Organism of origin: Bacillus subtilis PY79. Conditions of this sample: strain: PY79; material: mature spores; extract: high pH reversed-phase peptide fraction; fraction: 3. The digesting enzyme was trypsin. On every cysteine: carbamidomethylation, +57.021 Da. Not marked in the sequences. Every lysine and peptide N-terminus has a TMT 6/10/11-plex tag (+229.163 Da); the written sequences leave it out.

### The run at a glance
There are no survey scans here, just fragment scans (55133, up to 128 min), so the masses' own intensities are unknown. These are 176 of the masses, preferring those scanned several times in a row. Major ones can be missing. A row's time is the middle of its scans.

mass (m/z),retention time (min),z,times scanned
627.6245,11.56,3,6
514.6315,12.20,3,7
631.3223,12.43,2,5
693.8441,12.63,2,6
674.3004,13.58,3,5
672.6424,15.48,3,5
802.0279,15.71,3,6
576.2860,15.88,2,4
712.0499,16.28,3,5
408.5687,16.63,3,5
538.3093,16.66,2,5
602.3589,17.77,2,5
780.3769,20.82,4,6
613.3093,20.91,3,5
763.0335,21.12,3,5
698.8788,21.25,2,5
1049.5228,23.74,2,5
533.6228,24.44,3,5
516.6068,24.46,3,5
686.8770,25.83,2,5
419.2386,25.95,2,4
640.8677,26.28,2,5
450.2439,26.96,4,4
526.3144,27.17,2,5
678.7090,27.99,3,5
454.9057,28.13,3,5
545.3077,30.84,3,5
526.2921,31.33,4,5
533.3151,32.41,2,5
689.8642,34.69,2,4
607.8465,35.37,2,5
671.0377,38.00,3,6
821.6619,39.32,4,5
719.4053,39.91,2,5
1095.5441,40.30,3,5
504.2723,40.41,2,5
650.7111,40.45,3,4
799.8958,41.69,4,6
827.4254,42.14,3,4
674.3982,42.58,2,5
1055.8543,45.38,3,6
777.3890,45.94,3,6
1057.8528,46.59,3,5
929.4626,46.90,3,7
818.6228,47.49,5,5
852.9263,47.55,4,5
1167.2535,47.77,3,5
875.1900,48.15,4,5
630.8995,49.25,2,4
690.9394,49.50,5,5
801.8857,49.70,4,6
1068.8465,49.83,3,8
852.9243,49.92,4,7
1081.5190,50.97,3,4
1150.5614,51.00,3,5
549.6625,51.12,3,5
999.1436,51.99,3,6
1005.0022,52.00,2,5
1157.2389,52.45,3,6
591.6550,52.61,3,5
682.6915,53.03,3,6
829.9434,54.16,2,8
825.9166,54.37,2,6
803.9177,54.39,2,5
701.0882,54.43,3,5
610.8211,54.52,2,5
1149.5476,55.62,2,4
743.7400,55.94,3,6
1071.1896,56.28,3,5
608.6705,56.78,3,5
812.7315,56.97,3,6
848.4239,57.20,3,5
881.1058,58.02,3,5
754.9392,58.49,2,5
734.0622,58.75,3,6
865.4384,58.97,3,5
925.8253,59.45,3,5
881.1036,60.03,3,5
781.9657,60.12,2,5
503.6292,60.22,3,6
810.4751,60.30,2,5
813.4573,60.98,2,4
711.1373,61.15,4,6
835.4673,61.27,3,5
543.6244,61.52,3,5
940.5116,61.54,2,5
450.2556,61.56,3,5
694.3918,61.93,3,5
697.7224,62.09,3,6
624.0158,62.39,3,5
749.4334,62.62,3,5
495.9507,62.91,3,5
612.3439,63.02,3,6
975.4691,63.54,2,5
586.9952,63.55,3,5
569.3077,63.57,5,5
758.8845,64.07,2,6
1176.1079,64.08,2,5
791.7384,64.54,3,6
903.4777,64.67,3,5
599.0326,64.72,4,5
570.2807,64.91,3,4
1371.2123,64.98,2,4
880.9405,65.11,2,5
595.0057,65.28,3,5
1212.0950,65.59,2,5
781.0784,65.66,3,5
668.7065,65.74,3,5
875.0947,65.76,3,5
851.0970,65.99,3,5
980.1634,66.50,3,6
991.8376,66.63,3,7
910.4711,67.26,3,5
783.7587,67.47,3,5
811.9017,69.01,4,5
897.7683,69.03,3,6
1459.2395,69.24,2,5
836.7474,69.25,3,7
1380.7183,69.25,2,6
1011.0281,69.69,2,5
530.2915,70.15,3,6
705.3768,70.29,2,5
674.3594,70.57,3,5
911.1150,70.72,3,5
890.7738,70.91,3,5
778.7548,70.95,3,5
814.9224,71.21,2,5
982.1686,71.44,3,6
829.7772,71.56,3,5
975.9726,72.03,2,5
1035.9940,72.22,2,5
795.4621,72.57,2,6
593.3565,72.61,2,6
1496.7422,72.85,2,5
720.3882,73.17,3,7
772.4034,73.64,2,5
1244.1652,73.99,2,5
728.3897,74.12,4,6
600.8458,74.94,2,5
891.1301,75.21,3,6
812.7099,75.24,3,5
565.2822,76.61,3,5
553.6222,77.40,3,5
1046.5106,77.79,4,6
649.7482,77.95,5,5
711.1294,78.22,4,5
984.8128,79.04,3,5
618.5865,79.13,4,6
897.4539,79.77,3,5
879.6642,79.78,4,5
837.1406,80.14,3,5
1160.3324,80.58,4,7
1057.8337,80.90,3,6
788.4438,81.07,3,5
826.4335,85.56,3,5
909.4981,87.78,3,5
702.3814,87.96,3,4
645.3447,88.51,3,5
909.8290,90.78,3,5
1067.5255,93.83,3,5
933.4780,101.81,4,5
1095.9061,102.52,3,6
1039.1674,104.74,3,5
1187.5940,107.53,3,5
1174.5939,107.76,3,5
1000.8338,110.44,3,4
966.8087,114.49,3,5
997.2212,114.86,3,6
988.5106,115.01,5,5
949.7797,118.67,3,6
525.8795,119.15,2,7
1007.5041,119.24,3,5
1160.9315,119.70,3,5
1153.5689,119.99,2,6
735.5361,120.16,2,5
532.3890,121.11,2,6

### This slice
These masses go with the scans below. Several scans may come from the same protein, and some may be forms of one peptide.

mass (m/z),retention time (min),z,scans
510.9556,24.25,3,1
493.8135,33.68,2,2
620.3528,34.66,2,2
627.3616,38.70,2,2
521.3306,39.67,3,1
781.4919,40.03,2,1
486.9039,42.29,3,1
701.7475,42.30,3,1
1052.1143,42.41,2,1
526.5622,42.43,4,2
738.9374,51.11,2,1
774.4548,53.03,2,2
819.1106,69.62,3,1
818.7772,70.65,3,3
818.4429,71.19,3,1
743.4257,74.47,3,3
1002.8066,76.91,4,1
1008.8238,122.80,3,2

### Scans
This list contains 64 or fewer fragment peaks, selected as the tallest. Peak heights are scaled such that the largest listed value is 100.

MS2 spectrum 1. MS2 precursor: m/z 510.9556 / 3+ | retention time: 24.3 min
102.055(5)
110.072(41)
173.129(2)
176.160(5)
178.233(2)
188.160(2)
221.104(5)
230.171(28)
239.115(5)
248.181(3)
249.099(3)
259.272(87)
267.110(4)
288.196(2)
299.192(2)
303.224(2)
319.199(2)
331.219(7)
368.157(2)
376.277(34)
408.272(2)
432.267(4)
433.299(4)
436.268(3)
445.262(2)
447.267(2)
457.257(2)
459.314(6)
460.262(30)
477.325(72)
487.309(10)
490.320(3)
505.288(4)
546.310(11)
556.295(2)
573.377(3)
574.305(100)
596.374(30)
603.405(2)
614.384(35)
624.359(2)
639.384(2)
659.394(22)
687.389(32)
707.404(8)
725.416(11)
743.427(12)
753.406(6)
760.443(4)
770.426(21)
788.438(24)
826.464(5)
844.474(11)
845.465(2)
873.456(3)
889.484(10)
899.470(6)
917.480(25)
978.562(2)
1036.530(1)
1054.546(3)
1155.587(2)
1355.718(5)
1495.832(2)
Potential peptides:
- TENITEHTK (near certain)
Marked peaks: 376.28 = y(1); 477.33 = y(2); 614.38 = y(3); 743.43 = y(4); 844.47 = y(5); 331.22 = b(1); 460.26 = b(2); 574.31 = b(3); 687.39 = b(4); 788.44 = b(5); 917.48 = b(6); 1054.55 = b(7); 1155.59 = b(8); 459.31 = y(2)-H2O; 596.37 = y(3)-H2O; 725.42 = y(4)-H2O; 826.46 = y(5)-H2O; 556.30 = b(3)-H2O; 770.43 = b(5)-H2O; 899.47 = b(6)-H2O; 1036.53 = b(7)-H2O; 303.22 = a(1); 432.27 = a(2); 546.31 = a(3); 659.39 = a(4); 760.44 = a(5); 889.48 = a(6); 221.10 = int(HT-H2O); 239.12 = int(HT); 249.10 = int(EH-H2O); 267.11 = int(EH); 368.16 = int(TEH); 102.06 = imm(E); 110.07 = imm(H); 230.17 = tag ion

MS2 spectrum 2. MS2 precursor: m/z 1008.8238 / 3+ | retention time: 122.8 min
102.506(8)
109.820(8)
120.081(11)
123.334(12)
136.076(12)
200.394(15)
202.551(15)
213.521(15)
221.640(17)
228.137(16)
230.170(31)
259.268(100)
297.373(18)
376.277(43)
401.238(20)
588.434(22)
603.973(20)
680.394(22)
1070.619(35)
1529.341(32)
Potential peptides: no peptide assigned

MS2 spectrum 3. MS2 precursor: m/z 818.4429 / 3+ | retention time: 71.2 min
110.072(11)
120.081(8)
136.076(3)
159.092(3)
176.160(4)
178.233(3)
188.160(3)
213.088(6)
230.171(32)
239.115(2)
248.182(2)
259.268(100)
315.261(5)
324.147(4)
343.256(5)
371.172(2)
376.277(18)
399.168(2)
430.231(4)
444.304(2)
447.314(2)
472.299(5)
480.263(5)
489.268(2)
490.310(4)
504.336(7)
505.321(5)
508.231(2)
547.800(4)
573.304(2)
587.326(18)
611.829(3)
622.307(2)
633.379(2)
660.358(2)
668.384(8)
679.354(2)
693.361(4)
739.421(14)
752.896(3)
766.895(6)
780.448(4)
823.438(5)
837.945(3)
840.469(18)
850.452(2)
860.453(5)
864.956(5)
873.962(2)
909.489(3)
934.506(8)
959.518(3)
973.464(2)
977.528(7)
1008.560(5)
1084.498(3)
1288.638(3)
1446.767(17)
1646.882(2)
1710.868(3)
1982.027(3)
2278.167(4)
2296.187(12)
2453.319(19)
Potential peptides:
- LENGKLCGDVEFEGAK (very likely)
Marked peaks: 376.28 = y(1); 447.31 = y(2); 504.34 = y(3); 633.38 = y(4); 780.45 = y(5); 909.49 = y(6); 1008.56 = y(7); 934.51 = y(13)++; 343.26 = b(1); 472.30 = b(2); 315.26 = a(1); 444.30 = a(2); 120.08 = imm(F); 230.17 = tag ion

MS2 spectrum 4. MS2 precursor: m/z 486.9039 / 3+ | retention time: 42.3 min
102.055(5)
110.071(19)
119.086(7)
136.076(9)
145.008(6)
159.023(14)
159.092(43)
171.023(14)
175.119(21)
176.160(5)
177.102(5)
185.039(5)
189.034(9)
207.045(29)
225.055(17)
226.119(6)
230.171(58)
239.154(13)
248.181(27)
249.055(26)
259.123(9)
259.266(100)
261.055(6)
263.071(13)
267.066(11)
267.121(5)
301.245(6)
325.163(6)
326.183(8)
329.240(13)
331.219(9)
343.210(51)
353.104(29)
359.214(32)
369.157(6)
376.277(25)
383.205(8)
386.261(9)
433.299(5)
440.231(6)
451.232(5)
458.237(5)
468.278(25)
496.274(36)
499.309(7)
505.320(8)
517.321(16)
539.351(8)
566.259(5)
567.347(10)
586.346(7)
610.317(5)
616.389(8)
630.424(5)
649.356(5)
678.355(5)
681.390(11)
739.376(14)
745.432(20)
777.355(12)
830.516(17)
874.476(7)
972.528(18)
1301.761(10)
Potential peptides:
- EHWGFDDPAR (near certain)
Marked peaks: 175.12 = y(1); 343.21 = y(3); 458.24 = y(4); 777.36 = y(7); 359.21 = b(1); 496.27 = b(2); 739.38 = b(4); 326.18 = y(3)-NH3; 440.23 = y(4)-H2O; 331.22 = a(1); 468.28 = a(2); 102.06 = imm(E); 110.07 = imm(H); 159.09 = imm(W); 230.17 = tag ion

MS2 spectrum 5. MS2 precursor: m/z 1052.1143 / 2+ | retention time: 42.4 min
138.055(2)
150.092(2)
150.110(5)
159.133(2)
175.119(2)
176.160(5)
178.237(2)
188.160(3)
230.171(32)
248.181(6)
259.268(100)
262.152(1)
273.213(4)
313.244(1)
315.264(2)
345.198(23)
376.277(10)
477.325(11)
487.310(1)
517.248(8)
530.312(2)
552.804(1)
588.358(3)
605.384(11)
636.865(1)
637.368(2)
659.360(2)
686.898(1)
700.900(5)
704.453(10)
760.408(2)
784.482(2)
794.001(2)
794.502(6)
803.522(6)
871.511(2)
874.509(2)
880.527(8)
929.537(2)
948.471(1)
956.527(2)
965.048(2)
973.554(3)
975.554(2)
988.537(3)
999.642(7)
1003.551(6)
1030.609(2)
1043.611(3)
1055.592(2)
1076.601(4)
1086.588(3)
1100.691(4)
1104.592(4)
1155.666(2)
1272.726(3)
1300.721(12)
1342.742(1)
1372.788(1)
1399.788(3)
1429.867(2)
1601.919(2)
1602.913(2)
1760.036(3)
Potential peptides:
- N[+0.9840]GDKETPVVVQTK (near certain)
Marked peaks: 376.28 = y(1); 477.33 = y(2); 605.38 = y(3); 704.45 = y(4); 803.52 = y(5); 999.64 = y(7); 1100.69 = y(8); 794.00 = y(10)++; 345.20 = b(1); 517.25 = b(3); 874.51 = b(4); 1003.55 = b(5); 1104.59 = b(6); 552.80 = b(6)++; 1300.72 = b(8); 1399.79 = b(9); 588.36 = y(3)-NH3; 871.51 = y(12)-NH3++; 1086.59 = b(6)-H2O; 975.55 = a(5); 1076.60 = a(6); 1272.73 = a(8); 1043.61 = precursor-NH3++; 530.31 = int(GDK); 659.36 = int(GDKE); 230.17 = tag ion

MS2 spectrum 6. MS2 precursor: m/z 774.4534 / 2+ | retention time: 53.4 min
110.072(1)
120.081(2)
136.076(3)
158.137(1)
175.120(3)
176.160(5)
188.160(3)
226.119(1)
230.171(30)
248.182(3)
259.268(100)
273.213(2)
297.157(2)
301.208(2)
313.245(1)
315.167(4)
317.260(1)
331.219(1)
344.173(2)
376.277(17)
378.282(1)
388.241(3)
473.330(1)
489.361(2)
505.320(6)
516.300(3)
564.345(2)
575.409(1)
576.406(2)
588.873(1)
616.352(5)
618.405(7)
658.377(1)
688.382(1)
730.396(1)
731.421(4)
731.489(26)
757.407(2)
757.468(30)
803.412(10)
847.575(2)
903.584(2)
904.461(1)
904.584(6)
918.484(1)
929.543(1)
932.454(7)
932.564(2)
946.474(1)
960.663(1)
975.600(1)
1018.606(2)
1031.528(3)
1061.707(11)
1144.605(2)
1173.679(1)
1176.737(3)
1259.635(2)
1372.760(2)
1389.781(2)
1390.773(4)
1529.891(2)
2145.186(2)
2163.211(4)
Potential peptides:
- ASIDNESIIK (very likely)
Marked peaks: 376.28 = y(1); 489.36 = y(2); 932.56 = y(6); 301.21 = b(1); 388.24 = b(2); 616.35 = b(4); 730.40 = b(5); 946.47 = b(7); 273.21 = a(1); 473.33 = a(3); 230.17 = tag ion

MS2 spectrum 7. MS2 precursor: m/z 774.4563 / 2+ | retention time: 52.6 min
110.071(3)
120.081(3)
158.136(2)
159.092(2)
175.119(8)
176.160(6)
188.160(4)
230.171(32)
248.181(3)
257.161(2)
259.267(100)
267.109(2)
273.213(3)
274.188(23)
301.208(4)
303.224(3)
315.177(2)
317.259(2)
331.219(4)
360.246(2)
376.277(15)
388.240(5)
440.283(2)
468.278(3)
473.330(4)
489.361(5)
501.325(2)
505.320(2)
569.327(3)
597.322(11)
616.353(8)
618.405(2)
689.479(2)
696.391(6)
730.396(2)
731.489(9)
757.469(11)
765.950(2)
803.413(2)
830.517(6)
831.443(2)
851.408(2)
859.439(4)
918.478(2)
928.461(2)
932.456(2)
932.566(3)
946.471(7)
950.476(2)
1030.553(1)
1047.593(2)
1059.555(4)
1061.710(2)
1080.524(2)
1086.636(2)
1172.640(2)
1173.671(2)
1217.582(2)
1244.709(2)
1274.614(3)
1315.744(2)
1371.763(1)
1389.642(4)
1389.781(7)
The same precursor as scan 6. Recurring here: scan 6's b(1), b(2), b(4), b(5), b(7), y(1), y(2) and y(6).
Potential peptides:
- ASIDNESIIK (near certain)
Marked peaks: 376.28 = y(1); 489.36 = y(2); 689.48 = y(4); 932.57 = y(6); 1047.59 = y(7); 301.21 = b(1); 388.24 = b(2); 501.33 = b(3); 616.35 = b(4); 730.40 = b(5); 859.44 = b(6); 946.47 = b(7); 1059.56 = b(8); 1172.64 = b(9); 928.46 = b(7)-H2O; 273.21 = a(1); 360.25 = a(2); 473.33 = a(3); 831.44 = a(6); 918.48 = a(7); 765.95 = precursor-NH3++; 230.17 = tag ion
Further peaks fit a co-eluting peptide: THEVWFEDVR (2+), giving 175.12 = y(1); 274.19 = y(2); 468.28 = b(2); 597.32 = b(3); 696.39 = b(4); 851.41 = y(6); 950.48 = y(7)

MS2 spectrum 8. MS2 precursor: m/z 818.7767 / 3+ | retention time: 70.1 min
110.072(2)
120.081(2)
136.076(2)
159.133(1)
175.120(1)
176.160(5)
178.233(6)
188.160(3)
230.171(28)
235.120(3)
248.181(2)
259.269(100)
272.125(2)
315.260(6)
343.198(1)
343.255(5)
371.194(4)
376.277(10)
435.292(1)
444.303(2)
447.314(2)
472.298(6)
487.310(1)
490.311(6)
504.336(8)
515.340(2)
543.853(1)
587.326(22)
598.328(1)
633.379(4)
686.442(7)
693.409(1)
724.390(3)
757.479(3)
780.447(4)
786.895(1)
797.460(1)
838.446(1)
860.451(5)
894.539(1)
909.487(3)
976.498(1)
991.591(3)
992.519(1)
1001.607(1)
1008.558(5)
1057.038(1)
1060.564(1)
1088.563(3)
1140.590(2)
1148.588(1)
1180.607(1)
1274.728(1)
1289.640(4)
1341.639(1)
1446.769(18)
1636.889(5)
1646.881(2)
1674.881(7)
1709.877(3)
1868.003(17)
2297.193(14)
Compared with scan 3, the neutral mass is about 1.00 Da heavier. Recurring here: that scan's b(2), y(1), y(2), y(3), y(4), y(5), y(6) and y(7).
Potential peptides:
- LEN[+0.9840]GKLCGDVEFEGAK (near certain)
Marked peaks: 376.28 = y(1); 447.31 = y(2); 504.34 = y(3); 633.38 = y(4); 780.45 = y(5); 909.49 = y(6); 1008.56 = y(7); 1180.61 = y(9); 1868.00 = y(13); 343.26 = b(1); 472.30 = b(2); 587.33 = b(3); 1001.61 = b(5); 1274.73 = b(7); 1446.77 = b(9); 1674.88 = b(11); 487.31 = y(3)-NH3; 315.26 = a(1); 444.30 = a(2); 1646.88 = a(11); 272.13 = int(GDV); 120.08 = imm(F); 230.17 = tag ion

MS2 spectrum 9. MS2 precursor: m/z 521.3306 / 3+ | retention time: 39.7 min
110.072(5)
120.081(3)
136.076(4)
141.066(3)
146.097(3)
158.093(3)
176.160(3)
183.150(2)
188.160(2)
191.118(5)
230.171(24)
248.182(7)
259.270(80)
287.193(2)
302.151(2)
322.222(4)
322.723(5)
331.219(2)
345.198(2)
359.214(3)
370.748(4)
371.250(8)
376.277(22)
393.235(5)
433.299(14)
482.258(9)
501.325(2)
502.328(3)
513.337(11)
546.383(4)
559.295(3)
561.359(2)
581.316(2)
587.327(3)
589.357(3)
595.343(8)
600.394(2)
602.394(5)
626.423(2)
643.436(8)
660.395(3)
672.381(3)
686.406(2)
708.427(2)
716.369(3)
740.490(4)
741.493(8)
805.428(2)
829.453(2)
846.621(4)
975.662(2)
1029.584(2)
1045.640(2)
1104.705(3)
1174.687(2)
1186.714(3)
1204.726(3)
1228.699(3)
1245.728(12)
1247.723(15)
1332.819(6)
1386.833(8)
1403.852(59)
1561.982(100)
Potential peptides:
- EVEELKK (very likely)
Marked peaks: 376.28 = y(1); 846.62 = y(3); 975.66 = y(4); 1104.71 = y(5); 602.39 = y(6)++; 359.21 = b(1); 587.33 = b(3); 716.37 = b(4); 829.45 = b(5); 1186.71 = b(6); 331.22 = a(1); 1561.98 = precursor; 230.17 = tag ion

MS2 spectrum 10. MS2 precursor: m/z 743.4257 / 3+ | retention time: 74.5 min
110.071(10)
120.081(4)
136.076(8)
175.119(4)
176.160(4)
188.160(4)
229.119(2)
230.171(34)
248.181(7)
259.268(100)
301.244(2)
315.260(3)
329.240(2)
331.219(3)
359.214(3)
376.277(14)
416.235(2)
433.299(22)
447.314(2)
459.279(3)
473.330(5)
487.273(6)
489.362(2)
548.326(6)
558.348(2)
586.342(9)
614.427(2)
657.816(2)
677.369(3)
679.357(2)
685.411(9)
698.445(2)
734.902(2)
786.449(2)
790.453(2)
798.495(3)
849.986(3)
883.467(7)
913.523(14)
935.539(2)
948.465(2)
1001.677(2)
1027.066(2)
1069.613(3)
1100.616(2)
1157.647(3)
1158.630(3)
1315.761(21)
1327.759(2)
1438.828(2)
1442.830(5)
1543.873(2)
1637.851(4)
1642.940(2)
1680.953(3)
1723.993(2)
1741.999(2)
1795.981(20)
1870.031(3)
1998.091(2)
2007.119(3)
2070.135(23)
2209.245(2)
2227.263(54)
Potential peptides:
- EGAVVIDVGVNRLEN[+0.9840]GK (near certain)
Marked peaks: 376.28 = y(1); 433.30 = y(2); 548.33 = y(3); 677.37 = y(4); 790.45 = y(5); 1315.76 = y(10); 1543.87 = y(12); 1642.94 = y(13); 1742.00 = y(14); 935.54 = y(16)++; 359.21 = b(1); 416.24 = b(2); 487.27 = b(3); 586.34 = b(4); 685.41 = b(5); 798.50 = b(6); 913.52 = b(7); 1069.61 = b(9); 1438.83 = b(12); 1680.95 = b(14); 1795.98 = b(15); 1723.99 = y(14)-H2O; 331.22 = a(1); 459.28 = a(3); 558.35 = a(4); 230.17 = tag ion

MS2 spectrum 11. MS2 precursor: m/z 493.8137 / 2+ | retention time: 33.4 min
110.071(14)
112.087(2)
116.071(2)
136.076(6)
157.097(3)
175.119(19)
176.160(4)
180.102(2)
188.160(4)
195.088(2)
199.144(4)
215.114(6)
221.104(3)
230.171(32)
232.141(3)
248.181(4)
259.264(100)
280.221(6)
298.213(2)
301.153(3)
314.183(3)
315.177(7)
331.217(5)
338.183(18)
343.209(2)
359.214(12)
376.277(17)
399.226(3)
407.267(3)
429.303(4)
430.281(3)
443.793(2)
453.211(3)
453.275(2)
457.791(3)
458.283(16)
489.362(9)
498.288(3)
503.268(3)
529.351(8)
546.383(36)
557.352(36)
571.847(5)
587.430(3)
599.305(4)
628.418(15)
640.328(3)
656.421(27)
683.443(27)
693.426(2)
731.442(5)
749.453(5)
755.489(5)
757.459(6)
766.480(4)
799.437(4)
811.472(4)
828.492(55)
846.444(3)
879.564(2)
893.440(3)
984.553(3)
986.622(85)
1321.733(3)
Potential peptides:
- EVVVVGR (near certain)
Marked peaks: 175.12 = y(1); 232.14 = y(2); 430.28 = y(4); 529.35 = y(5); 628.42 = y(6); 359.21 = b(1); 458.28 = b(2); 557.35 = b(3); 656.42 = b(4); 755.49 = b(5); 215.11 = y(2)-NH3; 314.18 = y(3)-NH3; 331.22 = a(1); 986.62 = precursor; 298.21 = int(VVV); 112.09 = imm(R-NH3); 230.17 = tag ion

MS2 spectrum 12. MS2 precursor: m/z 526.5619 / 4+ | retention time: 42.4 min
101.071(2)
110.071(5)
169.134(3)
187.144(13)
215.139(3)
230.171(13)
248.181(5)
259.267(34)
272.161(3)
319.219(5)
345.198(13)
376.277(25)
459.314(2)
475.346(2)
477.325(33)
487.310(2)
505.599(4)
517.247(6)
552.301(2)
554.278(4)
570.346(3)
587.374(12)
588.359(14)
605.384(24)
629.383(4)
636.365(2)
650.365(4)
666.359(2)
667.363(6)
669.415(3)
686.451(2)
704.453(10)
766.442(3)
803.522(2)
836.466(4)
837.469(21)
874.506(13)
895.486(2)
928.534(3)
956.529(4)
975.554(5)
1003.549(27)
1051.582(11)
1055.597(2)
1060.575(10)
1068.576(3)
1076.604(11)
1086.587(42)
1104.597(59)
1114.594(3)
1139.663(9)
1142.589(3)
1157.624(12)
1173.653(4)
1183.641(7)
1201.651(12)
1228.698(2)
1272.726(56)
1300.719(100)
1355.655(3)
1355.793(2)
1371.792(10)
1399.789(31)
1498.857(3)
The same neutral mass as scan 5, at another charge and at about the same time. Recurring here: scan 5's b(6), b(8), b(9), y(1), y(2), y(3), y(4) and y(5).
Potential peptides:
- N[+0.9840]GDKETPVVVQTK (near certain)
Marked peaks: 376.28 = y(1); 477.33 = y(2); 605.38 = y(3); 704.45 = y(4); 803.52 = y(5); 345.20 = b(1); 517.25 = b(3); 874.51 = b(4); 1003.55 = b(5); 1104.60 = b(6); 1201.65 = b(7); 1300.72 = b(8); 1399.79 = b(9); 1498.86 = b(10); 459.31 = y(2)-H2O; 587.37 = y(3)-H2O; 588.36 = y(3)-NH3; 1086.59 = b(6)-H2O; 1183.64 = b(7)-H2O; 975.55 = a(5); 1076.60 = a(6); 1173.65 = a(7); 1272.73 = a(8); 1371.79 = a(9); 487.31 = int(KE); 101.07 = imm(Q); 230.17 = tag ion

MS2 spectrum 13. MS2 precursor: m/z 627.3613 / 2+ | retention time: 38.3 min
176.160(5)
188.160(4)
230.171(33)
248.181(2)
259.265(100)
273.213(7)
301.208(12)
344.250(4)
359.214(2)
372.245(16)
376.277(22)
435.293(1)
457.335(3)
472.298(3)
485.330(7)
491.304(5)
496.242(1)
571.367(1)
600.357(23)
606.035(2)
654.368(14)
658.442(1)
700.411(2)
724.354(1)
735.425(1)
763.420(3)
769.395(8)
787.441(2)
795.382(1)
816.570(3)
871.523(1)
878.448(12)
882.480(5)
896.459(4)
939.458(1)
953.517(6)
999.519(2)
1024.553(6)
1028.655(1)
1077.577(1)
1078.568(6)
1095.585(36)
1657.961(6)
Potential peptides:
- AAIDYDK (near certain)
Marked peaks: 376.28 = y(1); 491.30 = y(2); 654.37 = y(3); 769.40 = y(4); 882.48 = y(5); 953.52 = y(6); 301.21 = b(1); 372.25 = b(2); 485.33 = b(3); 600.36 = b(4); 763.42 = b(5); 878.45 = b(6); 273.21 = a(1); 344.25 = a(2); 457.34 = a(3); 735.43 = a(5); 230.17 = tag ion

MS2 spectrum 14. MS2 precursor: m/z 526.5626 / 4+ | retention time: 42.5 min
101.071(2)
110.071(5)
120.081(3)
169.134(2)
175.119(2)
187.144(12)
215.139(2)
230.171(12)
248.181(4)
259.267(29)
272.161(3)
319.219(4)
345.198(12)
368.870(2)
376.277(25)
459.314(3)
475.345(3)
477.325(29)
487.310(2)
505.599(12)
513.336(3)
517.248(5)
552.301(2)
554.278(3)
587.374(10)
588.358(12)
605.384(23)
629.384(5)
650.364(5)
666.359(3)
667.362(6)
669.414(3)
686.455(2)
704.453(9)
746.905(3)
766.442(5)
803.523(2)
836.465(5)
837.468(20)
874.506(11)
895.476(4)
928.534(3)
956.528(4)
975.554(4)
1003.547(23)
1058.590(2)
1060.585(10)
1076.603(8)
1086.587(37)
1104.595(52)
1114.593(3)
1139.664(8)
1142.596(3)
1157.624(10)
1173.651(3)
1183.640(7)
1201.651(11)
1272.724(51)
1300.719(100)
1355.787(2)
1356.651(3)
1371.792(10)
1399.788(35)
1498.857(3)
The same precursor as scan 12 and at about the same time. The peaks in common include scan 12's b(8), b(9), b(10), y(1), y(2), y(3), y(4) and y(5).
Potential peptides:
- N[+0.9840]GDKETPVVVQTK (near certain)
Marked peaks: 376.28 = y(1); 477.33 = y(2); 605.38 = y(3); 704.45 = y(4); 803.52 = y(5); 345.20 = b(1); 517.25 = b(3); 874.51 = b(4); 1003.55 = b(5); 1104.60 = b(6); 1201.65 = b(7); 1300.72 = b(8); 1399.79 = b(9); 1498.86 = b(10); 459.31 = y(2)-H2O; 587.37 = y(3)-H2O; 588.36 = y(3)-NH3; 1086.59 = b(6)-H2O; 1183.64 = b(7)-H2O; 975.55 = a(5); 1076.60 = a(6); 1173.65 = a(7); 1272.72 = a(8); 1371.79 = a(9); 487.31 = int(KE); 101.07 = imm(Q); 230.17 = tag ion

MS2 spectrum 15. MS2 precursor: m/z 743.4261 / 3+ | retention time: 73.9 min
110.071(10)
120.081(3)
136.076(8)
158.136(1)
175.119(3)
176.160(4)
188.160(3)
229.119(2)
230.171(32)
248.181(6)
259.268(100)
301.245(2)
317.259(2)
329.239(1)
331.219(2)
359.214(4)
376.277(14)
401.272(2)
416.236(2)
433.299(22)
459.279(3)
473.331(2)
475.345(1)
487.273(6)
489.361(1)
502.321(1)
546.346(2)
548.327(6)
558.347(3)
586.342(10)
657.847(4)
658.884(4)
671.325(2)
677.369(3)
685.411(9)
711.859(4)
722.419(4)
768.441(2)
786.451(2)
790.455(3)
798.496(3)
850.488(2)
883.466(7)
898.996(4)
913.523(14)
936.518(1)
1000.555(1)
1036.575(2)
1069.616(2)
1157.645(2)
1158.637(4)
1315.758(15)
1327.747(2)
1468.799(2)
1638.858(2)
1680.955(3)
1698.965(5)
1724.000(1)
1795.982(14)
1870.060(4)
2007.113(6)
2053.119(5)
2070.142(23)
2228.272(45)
Same precursor as scan 10. Shared peaks include that scan's b(14), b(15), y(1), y(2), y(3), y(4), y(5) and y(10).
Potential peptides:
- EGAVVIDVGVNRLEN[+0.9840]GK (near certain)
Marked peaks: 376.28 = y(1); 433.30 = y(2); 548.33 = y(3); 677.37 = y(4); 790.46 = y(5); 1315.76 = y(10); 1870.06 = y(16); 359.21 = b(1); 416.24 = b(2); 487.27 = b(3); 586.34 = b(4); 685.41 = b(5); 798.50 = b(6); 913.52 = b(7); 1069.62 = b(9); 1680.96 = b(14); 1795.98 = b(15); 1724.00 = y(14)-H2O; 331.22 = a(1); 459.28 = a(3); 558.35 = a(4); 2228.27 = precursor; 230.17 = tag ion

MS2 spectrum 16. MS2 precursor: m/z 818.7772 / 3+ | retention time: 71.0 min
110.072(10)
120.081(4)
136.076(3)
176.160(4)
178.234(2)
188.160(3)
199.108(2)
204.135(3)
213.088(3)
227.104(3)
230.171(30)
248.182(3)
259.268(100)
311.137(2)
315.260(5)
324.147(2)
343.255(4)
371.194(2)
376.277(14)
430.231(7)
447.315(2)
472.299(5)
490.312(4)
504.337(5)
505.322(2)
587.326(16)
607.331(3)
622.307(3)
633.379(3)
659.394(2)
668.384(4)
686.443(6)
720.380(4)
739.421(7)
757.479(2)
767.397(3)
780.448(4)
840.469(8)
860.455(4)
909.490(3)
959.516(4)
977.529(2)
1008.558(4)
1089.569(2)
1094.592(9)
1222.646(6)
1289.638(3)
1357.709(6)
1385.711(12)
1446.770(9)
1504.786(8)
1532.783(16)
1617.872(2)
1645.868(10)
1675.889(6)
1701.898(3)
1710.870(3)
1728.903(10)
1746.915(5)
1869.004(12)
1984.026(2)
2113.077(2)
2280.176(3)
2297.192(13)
The same precursor as scan 8. Shared peaks include scan 8's b(9), y(1), y(2), y(3), y(4), y(5), y(6) and y(7).
Potential peptides:
- LEN[+0.9840]GKLCGDVEFEGAK (near certain)
Marked peaks: 376.28 = y(1); 447.32 = y(2); 504.34 = y(3); 633.38 = y(4); 780.45 = y(5); 909.49 = y(6); 1008.56 = y(7); 343.26 = b(1); 472.30 = b(2); 587.33 = b(3); 1446.77 = b(9); 315.26 = a(1); 120.08 = imm(F); 230.17 = tag ion

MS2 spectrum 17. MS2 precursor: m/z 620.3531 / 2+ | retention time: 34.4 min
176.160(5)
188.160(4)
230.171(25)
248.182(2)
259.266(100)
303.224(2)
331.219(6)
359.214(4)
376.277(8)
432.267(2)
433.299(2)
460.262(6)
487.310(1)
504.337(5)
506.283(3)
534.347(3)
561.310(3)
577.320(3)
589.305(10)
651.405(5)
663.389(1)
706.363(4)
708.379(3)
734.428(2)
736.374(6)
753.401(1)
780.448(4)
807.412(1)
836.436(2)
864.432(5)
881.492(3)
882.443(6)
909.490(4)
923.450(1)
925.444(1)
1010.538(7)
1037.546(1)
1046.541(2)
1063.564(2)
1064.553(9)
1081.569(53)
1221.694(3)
Potential peptides:
- EFAETGK (very likely)
Marked peaks: 376.28 = y(1); 433.30 = y(2); 534.35 = y(3); 663.39 = y(4); 734.43 = y(5); 881.49 = y(6); 359.21 = b(1); 506.28 = b(2); 577.32 = b(3); 706.36 = b(4); 807.41 = b(5); 864.43 = b(6); 331.22 = a(1); 836.44 = a(6); 230.17 = tag ion

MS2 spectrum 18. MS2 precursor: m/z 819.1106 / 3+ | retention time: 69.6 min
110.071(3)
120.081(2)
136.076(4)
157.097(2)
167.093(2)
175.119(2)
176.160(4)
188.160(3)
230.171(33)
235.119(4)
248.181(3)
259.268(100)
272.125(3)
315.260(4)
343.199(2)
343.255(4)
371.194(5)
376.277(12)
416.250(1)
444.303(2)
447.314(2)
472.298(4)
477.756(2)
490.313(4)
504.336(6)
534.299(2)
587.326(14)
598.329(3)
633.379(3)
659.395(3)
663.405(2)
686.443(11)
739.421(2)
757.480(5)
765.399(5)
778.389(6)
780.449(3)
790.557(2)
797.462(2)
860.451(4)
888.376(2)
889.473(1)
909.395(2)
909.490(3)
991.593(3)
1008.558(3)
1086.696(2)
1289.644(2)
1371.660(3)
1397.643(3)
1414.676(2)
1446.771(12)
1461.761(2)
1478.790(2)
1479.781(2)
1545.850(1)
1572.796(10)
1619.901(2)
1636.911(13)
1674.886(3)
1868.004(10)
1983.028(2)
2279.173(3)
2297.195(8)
Potential peptides:
- LEN[+0.9840]GKLCGDVEFEGAK picked at isotope +1 (very likely)
Marked peaks: 376.28 = y(1); 447.31 = y(2); 504.34 = y(3); 633.38 = y(4); 780.45 = y(5); 909.49 = y(6); 1008.56 = y(7); 1868.00 = y(13); 1983.03 = y(14); 343.26 = b(1); 472.30 = b(2); 587.33 = b(3); 1446.77 = b(9); 1545.85 = b(10); 1674.89 = b(11); 315.26 = a(1); 444.30 = a(2); 272.13 = int(GDV); 120.08 = imm(F); 230.17 = tag ion

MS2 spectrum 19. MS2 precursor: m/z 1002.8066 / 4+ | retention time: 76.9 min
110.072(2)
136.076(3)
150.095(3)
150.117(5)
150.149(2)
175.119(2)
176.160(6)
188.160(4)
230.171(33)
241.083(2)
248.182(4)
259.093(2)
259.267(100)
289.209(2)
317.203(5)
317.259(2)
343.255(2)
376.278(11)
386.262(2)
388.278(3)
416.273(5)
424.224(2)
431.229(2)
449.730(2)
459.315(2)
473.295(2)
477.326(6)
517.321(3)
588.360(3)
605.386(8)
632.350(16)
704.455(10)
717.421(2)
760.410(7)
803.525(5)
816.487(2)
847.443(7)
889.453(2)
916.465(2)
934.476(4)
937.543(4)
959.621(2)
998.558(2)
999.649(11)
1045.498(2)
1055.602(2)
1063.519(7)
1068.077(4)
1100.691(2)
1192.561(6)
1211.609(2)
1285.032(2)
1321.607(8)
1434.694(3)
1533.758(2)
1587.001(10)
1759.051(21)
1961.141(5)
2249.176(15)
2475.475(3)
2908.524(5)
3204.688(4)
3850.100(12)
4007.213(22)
Against scan 14, this peptide measures about 1904.98 Da heavier. Recurring here: that scan's y(1), y(2), y(3), y(4) and y(5). Moved by the same mass: that scan's b(5) to 2908.52 (b(20) here).
Potential peptides:
- SVTDQSSEEEIVMIKN[+0.9840]GDKETPVVVQTK (near certain)
Marked peaks: 376.28 = y(1); 477.33 = y(2); 605.39 = y(3); 704.46 = y(4); 803.53 = y(5); 999.65 = y(7); 1100.69 = y(8); 1587.00 = y(10); 1759.05 = y(12); 937.54 = y(13)++; 2475.48 = y(16); 317.20 = b(1); 416.27 = b(2); 517.32 = b(3); 632.35 = b(4); 760.41 = b(5); 847.44 = b(6); 934.48 = b(7); 1063.52 = b(8); 1192.56 = b(9); 1321.61 = b(10); 1434.69 = b(11); 1533.76 = b(12); 1068.08 = b(15)++; 1211.61 = b(18)++; 2908.52 = b(20); 459.32 = y(2)-H2O; 588.36 = y(3)-NH3; 916.47 = b(7)-H2O; 1045.50 = b(8)-H2O; 289.21 = a(1); 388.28 = a(2); 998.56 = precursor-NH3++++; 241.08 = int(EE-H2O); 259.09 = int(EE); 473.30 = int(KN[+0.9840]); 717.42 = int(MIKN[+0.9840]); 230.17 = tag ion

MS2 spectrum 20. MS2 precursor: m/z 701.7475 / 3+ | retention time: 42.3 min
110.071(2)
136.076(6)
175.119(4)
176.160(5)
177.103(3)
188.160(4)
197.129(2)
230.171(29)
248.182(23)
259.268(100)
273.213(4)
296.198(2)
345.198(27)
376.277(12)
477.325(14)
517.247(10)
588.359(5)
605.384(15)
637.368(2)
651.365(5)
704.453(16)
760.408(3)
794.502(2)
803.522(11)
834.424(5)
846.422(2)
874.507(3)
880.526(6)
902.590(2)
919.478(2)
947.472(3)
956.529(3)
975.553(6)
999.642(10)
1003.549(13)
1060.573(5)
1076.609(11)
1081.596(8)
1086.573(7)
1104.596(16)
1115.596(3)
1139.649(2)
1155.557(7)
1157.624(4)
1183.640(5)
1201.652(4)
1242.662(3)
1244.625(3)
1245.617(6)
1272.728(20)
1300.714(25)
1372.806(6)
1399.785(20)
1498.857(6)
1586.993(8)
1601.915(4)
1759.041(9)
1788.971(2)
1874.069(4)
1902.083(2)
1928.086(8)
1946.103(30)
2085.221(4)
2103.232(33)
The same neutral mass as scan 14, in a different charge state and at about the same time. The peaks in common include that scan's b(8), b(9), b(10), y(1), y(2), y(3), y(4) and y(5).
Potential peptides:
- N[+0.9840]GDKETPVVVQTK (near certain)
Marked peaks: 376.28 = y(1); 477.33 = y(2); 605.38 = y(3); 704.45 = y(4); 803.52 = y(5); 902.59 = y(6); 999.64 = y(7); 1586.99 = y(10); 1759.04 = y(12); 345.20 = b(1); 517.25 = b(3); 874.51 = b(4); 1003.55 = b(5); 1104.60 = b(6); 1201.65 = b(7); 1300.71 = b(8); 1399.79 = b(9); 1498.86 = b(10); 588.36 = y(3)-NH3; 1183.64 = b(7)-H2O; 975.55 = a(5); 1076.61 = a(6); 1272.73 = a(8); 2103.23 = precursor; 296.20 = int(PVV); 230.17 = tag ion

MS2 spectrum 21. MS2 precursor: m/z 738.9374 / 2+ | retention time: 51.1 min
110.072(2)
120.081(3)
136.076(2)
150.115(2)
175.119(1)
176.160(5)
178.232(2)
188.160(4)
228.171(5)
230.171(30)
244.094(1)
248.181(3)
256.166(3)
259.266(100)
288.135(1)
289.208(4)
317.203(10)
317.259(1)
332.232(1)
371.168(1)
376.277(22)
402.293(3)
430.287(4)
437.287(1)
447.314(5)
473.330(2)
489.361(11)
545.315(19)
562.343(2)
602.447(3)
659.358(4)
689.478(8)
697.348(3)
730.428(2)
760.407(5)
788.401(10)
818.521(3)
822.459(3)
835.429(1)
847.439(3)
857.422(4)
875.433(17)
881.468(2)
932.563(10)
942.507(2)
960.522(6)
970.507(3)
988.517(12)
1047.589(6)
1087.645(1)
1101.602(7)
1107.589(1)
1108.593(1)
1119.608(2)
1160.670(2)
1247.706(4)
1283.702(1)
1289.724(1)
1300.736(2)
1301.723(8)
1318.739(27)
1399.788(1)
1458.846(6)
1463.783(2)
Relative to scan 6, this peptide measures about 71.03 Da lighter. Shared peaks include scan 6's y(1), y(2) and y(6). Moved by the same mass: scan 6's b(2) to 317.20 (b(1) here), b(4) to 545.32 (b(3) here), b(5) to 659.36 (b(4) here), b(7) to 875.43 (b(6) here).
Potential peptides:
- SIDNESIIK (near certain)
Marked peaks: 376.28 = y(1); 489.36 = y(2); 602.45 = y(3); 689.48 = y(4); 818.52 = y(5); 932.56 = y(6); 1047.59 = y(7); 1160.67 = y(8); 317.20 = b(1); 430.29 = b(2); 545.32 = b(3); 659.36 = b(4); 788.40 = b(5); 875.43 = b(6); 988.52 = b(7); 1101.60 = b(8); 857.42 = b(6)-H2O; 970.51 = b(7)-H2O; 289.21 = a(1); 402.29 = a(2); 760.41 = a(5); 847.44 = a(6); 960.52 = a(7); 730.43 = precursor-NH3++; 230.17 = tag ion

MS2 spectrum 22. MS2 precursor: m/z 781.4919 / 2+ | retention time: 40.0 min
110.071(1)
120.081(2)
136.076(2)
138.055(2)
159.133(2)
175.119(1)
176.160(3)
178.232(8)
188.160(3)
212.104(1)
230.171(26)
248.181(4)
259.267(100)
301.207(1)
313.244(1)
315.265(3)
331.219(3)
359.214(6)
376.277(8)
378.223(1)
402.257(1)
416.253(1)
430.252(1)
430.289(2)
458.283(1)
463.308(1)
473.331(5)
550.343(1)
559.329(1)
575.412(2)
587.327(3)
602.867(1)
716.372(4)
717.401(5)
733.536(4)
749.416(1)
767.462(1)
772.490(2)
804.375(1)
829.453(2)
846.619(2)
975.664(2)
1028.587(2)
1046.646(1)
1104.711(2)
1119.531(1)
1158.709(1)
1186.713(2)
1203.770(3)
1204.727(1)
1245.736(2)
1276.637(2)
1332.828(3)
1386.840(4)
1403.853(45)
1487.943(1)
The same neutral mass as scan 9, at another charge and at about the same time. The peaks in common include scan 9's b(3), b(4), b(5), b(6), y(1), y(3), y(4) and y(5).
Potential peptides:
- EVEELKK (near certain)
Marked peaks: 376.28 = y(1); 733.54 = y(2); 846.62 = y(3); 975.66 = y(4); 1104.71 = y(5); 1203.77 = y(6); 359.21 = b(1); 458.28 = b(2); 587.33 = b(3); 716.37 = b(4); 829.45 = b(5); 1186.71 = b(6); 331.22 = a(1); 430.29 = a(2); 559.33 = a(3); 772.49 = precursor-H2O++; 230.17 = tag ion

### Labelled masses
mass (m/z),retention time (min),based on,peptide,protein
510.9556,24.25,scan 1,TENITEHTK,folD
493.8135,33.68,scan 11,EVVVVGR,folD
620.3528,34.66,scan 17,EFAETGK,arsC
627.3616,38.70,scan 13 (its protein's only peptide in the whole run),AAIDYDK,yveA (rests on one peptide)
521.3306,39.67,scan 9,EVEELKK,folD
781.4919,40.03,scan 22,EVEELKK,folD
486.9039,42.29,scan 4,EHWGFDDPAR,arsC
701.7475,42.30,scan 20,N[+0.9840]GDKETPVVVQTK,spoIIIAG
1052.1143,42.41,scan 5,N[+0.9840]GDKETPVVVQTK,spoIIIAG
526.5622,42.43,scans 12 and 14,N[+0.9840]GDKETPVVVQTK,spoIIIAG
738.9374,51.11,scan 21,SIDNESIIK,yclF
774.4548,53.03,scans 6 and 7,ASIDNESIIK,yclF
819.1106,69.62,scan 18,LEN[+0.9840]GKLCGDVEFEGAK picked at isotope +1,folD
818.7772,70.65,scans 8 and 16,LEN[+0.9840]GKLCGDVEFEGAK,folD
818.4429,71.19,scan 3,LENGKLCGDVEFEGAK,folD
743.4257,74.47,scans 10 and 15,EGAVVIDVGVNRLEN[+0.9840]GK,folD
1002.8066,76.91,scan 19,SVTDQSSEEEIVMIKN[+0.9840]GDKETPVVVQTK,spoIIIAG
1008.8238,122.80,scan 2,no label,-

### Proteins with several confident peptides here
- Scans 1, 3, 8, 9, 10, 11, 15, 16, 18 and 22: 5 peptides of Bifunctional protein FolD (folD, P54382). These scans cover residues 22-28, 160-166, 192-200 and 222-249 of its 283 residues.
- Scans 4 and 17: 2 peptides of Arsenate reductase (arsC, P45947). These scans cover residues 99-108 and 133-139 of its 139 residues.
- Scans 5, 12, 14, 19 and 20: 2 peptides of Stage III sporulation protein AG (spoIIIAG, P49784). These scans cover residues 153-180 of its 229 residues.
- Scans 6, 7 and 21: 2 peptides of Uncharacterized transporter YclF (yclF, P94408). These scans cover residues 2-11 of its 492 residues.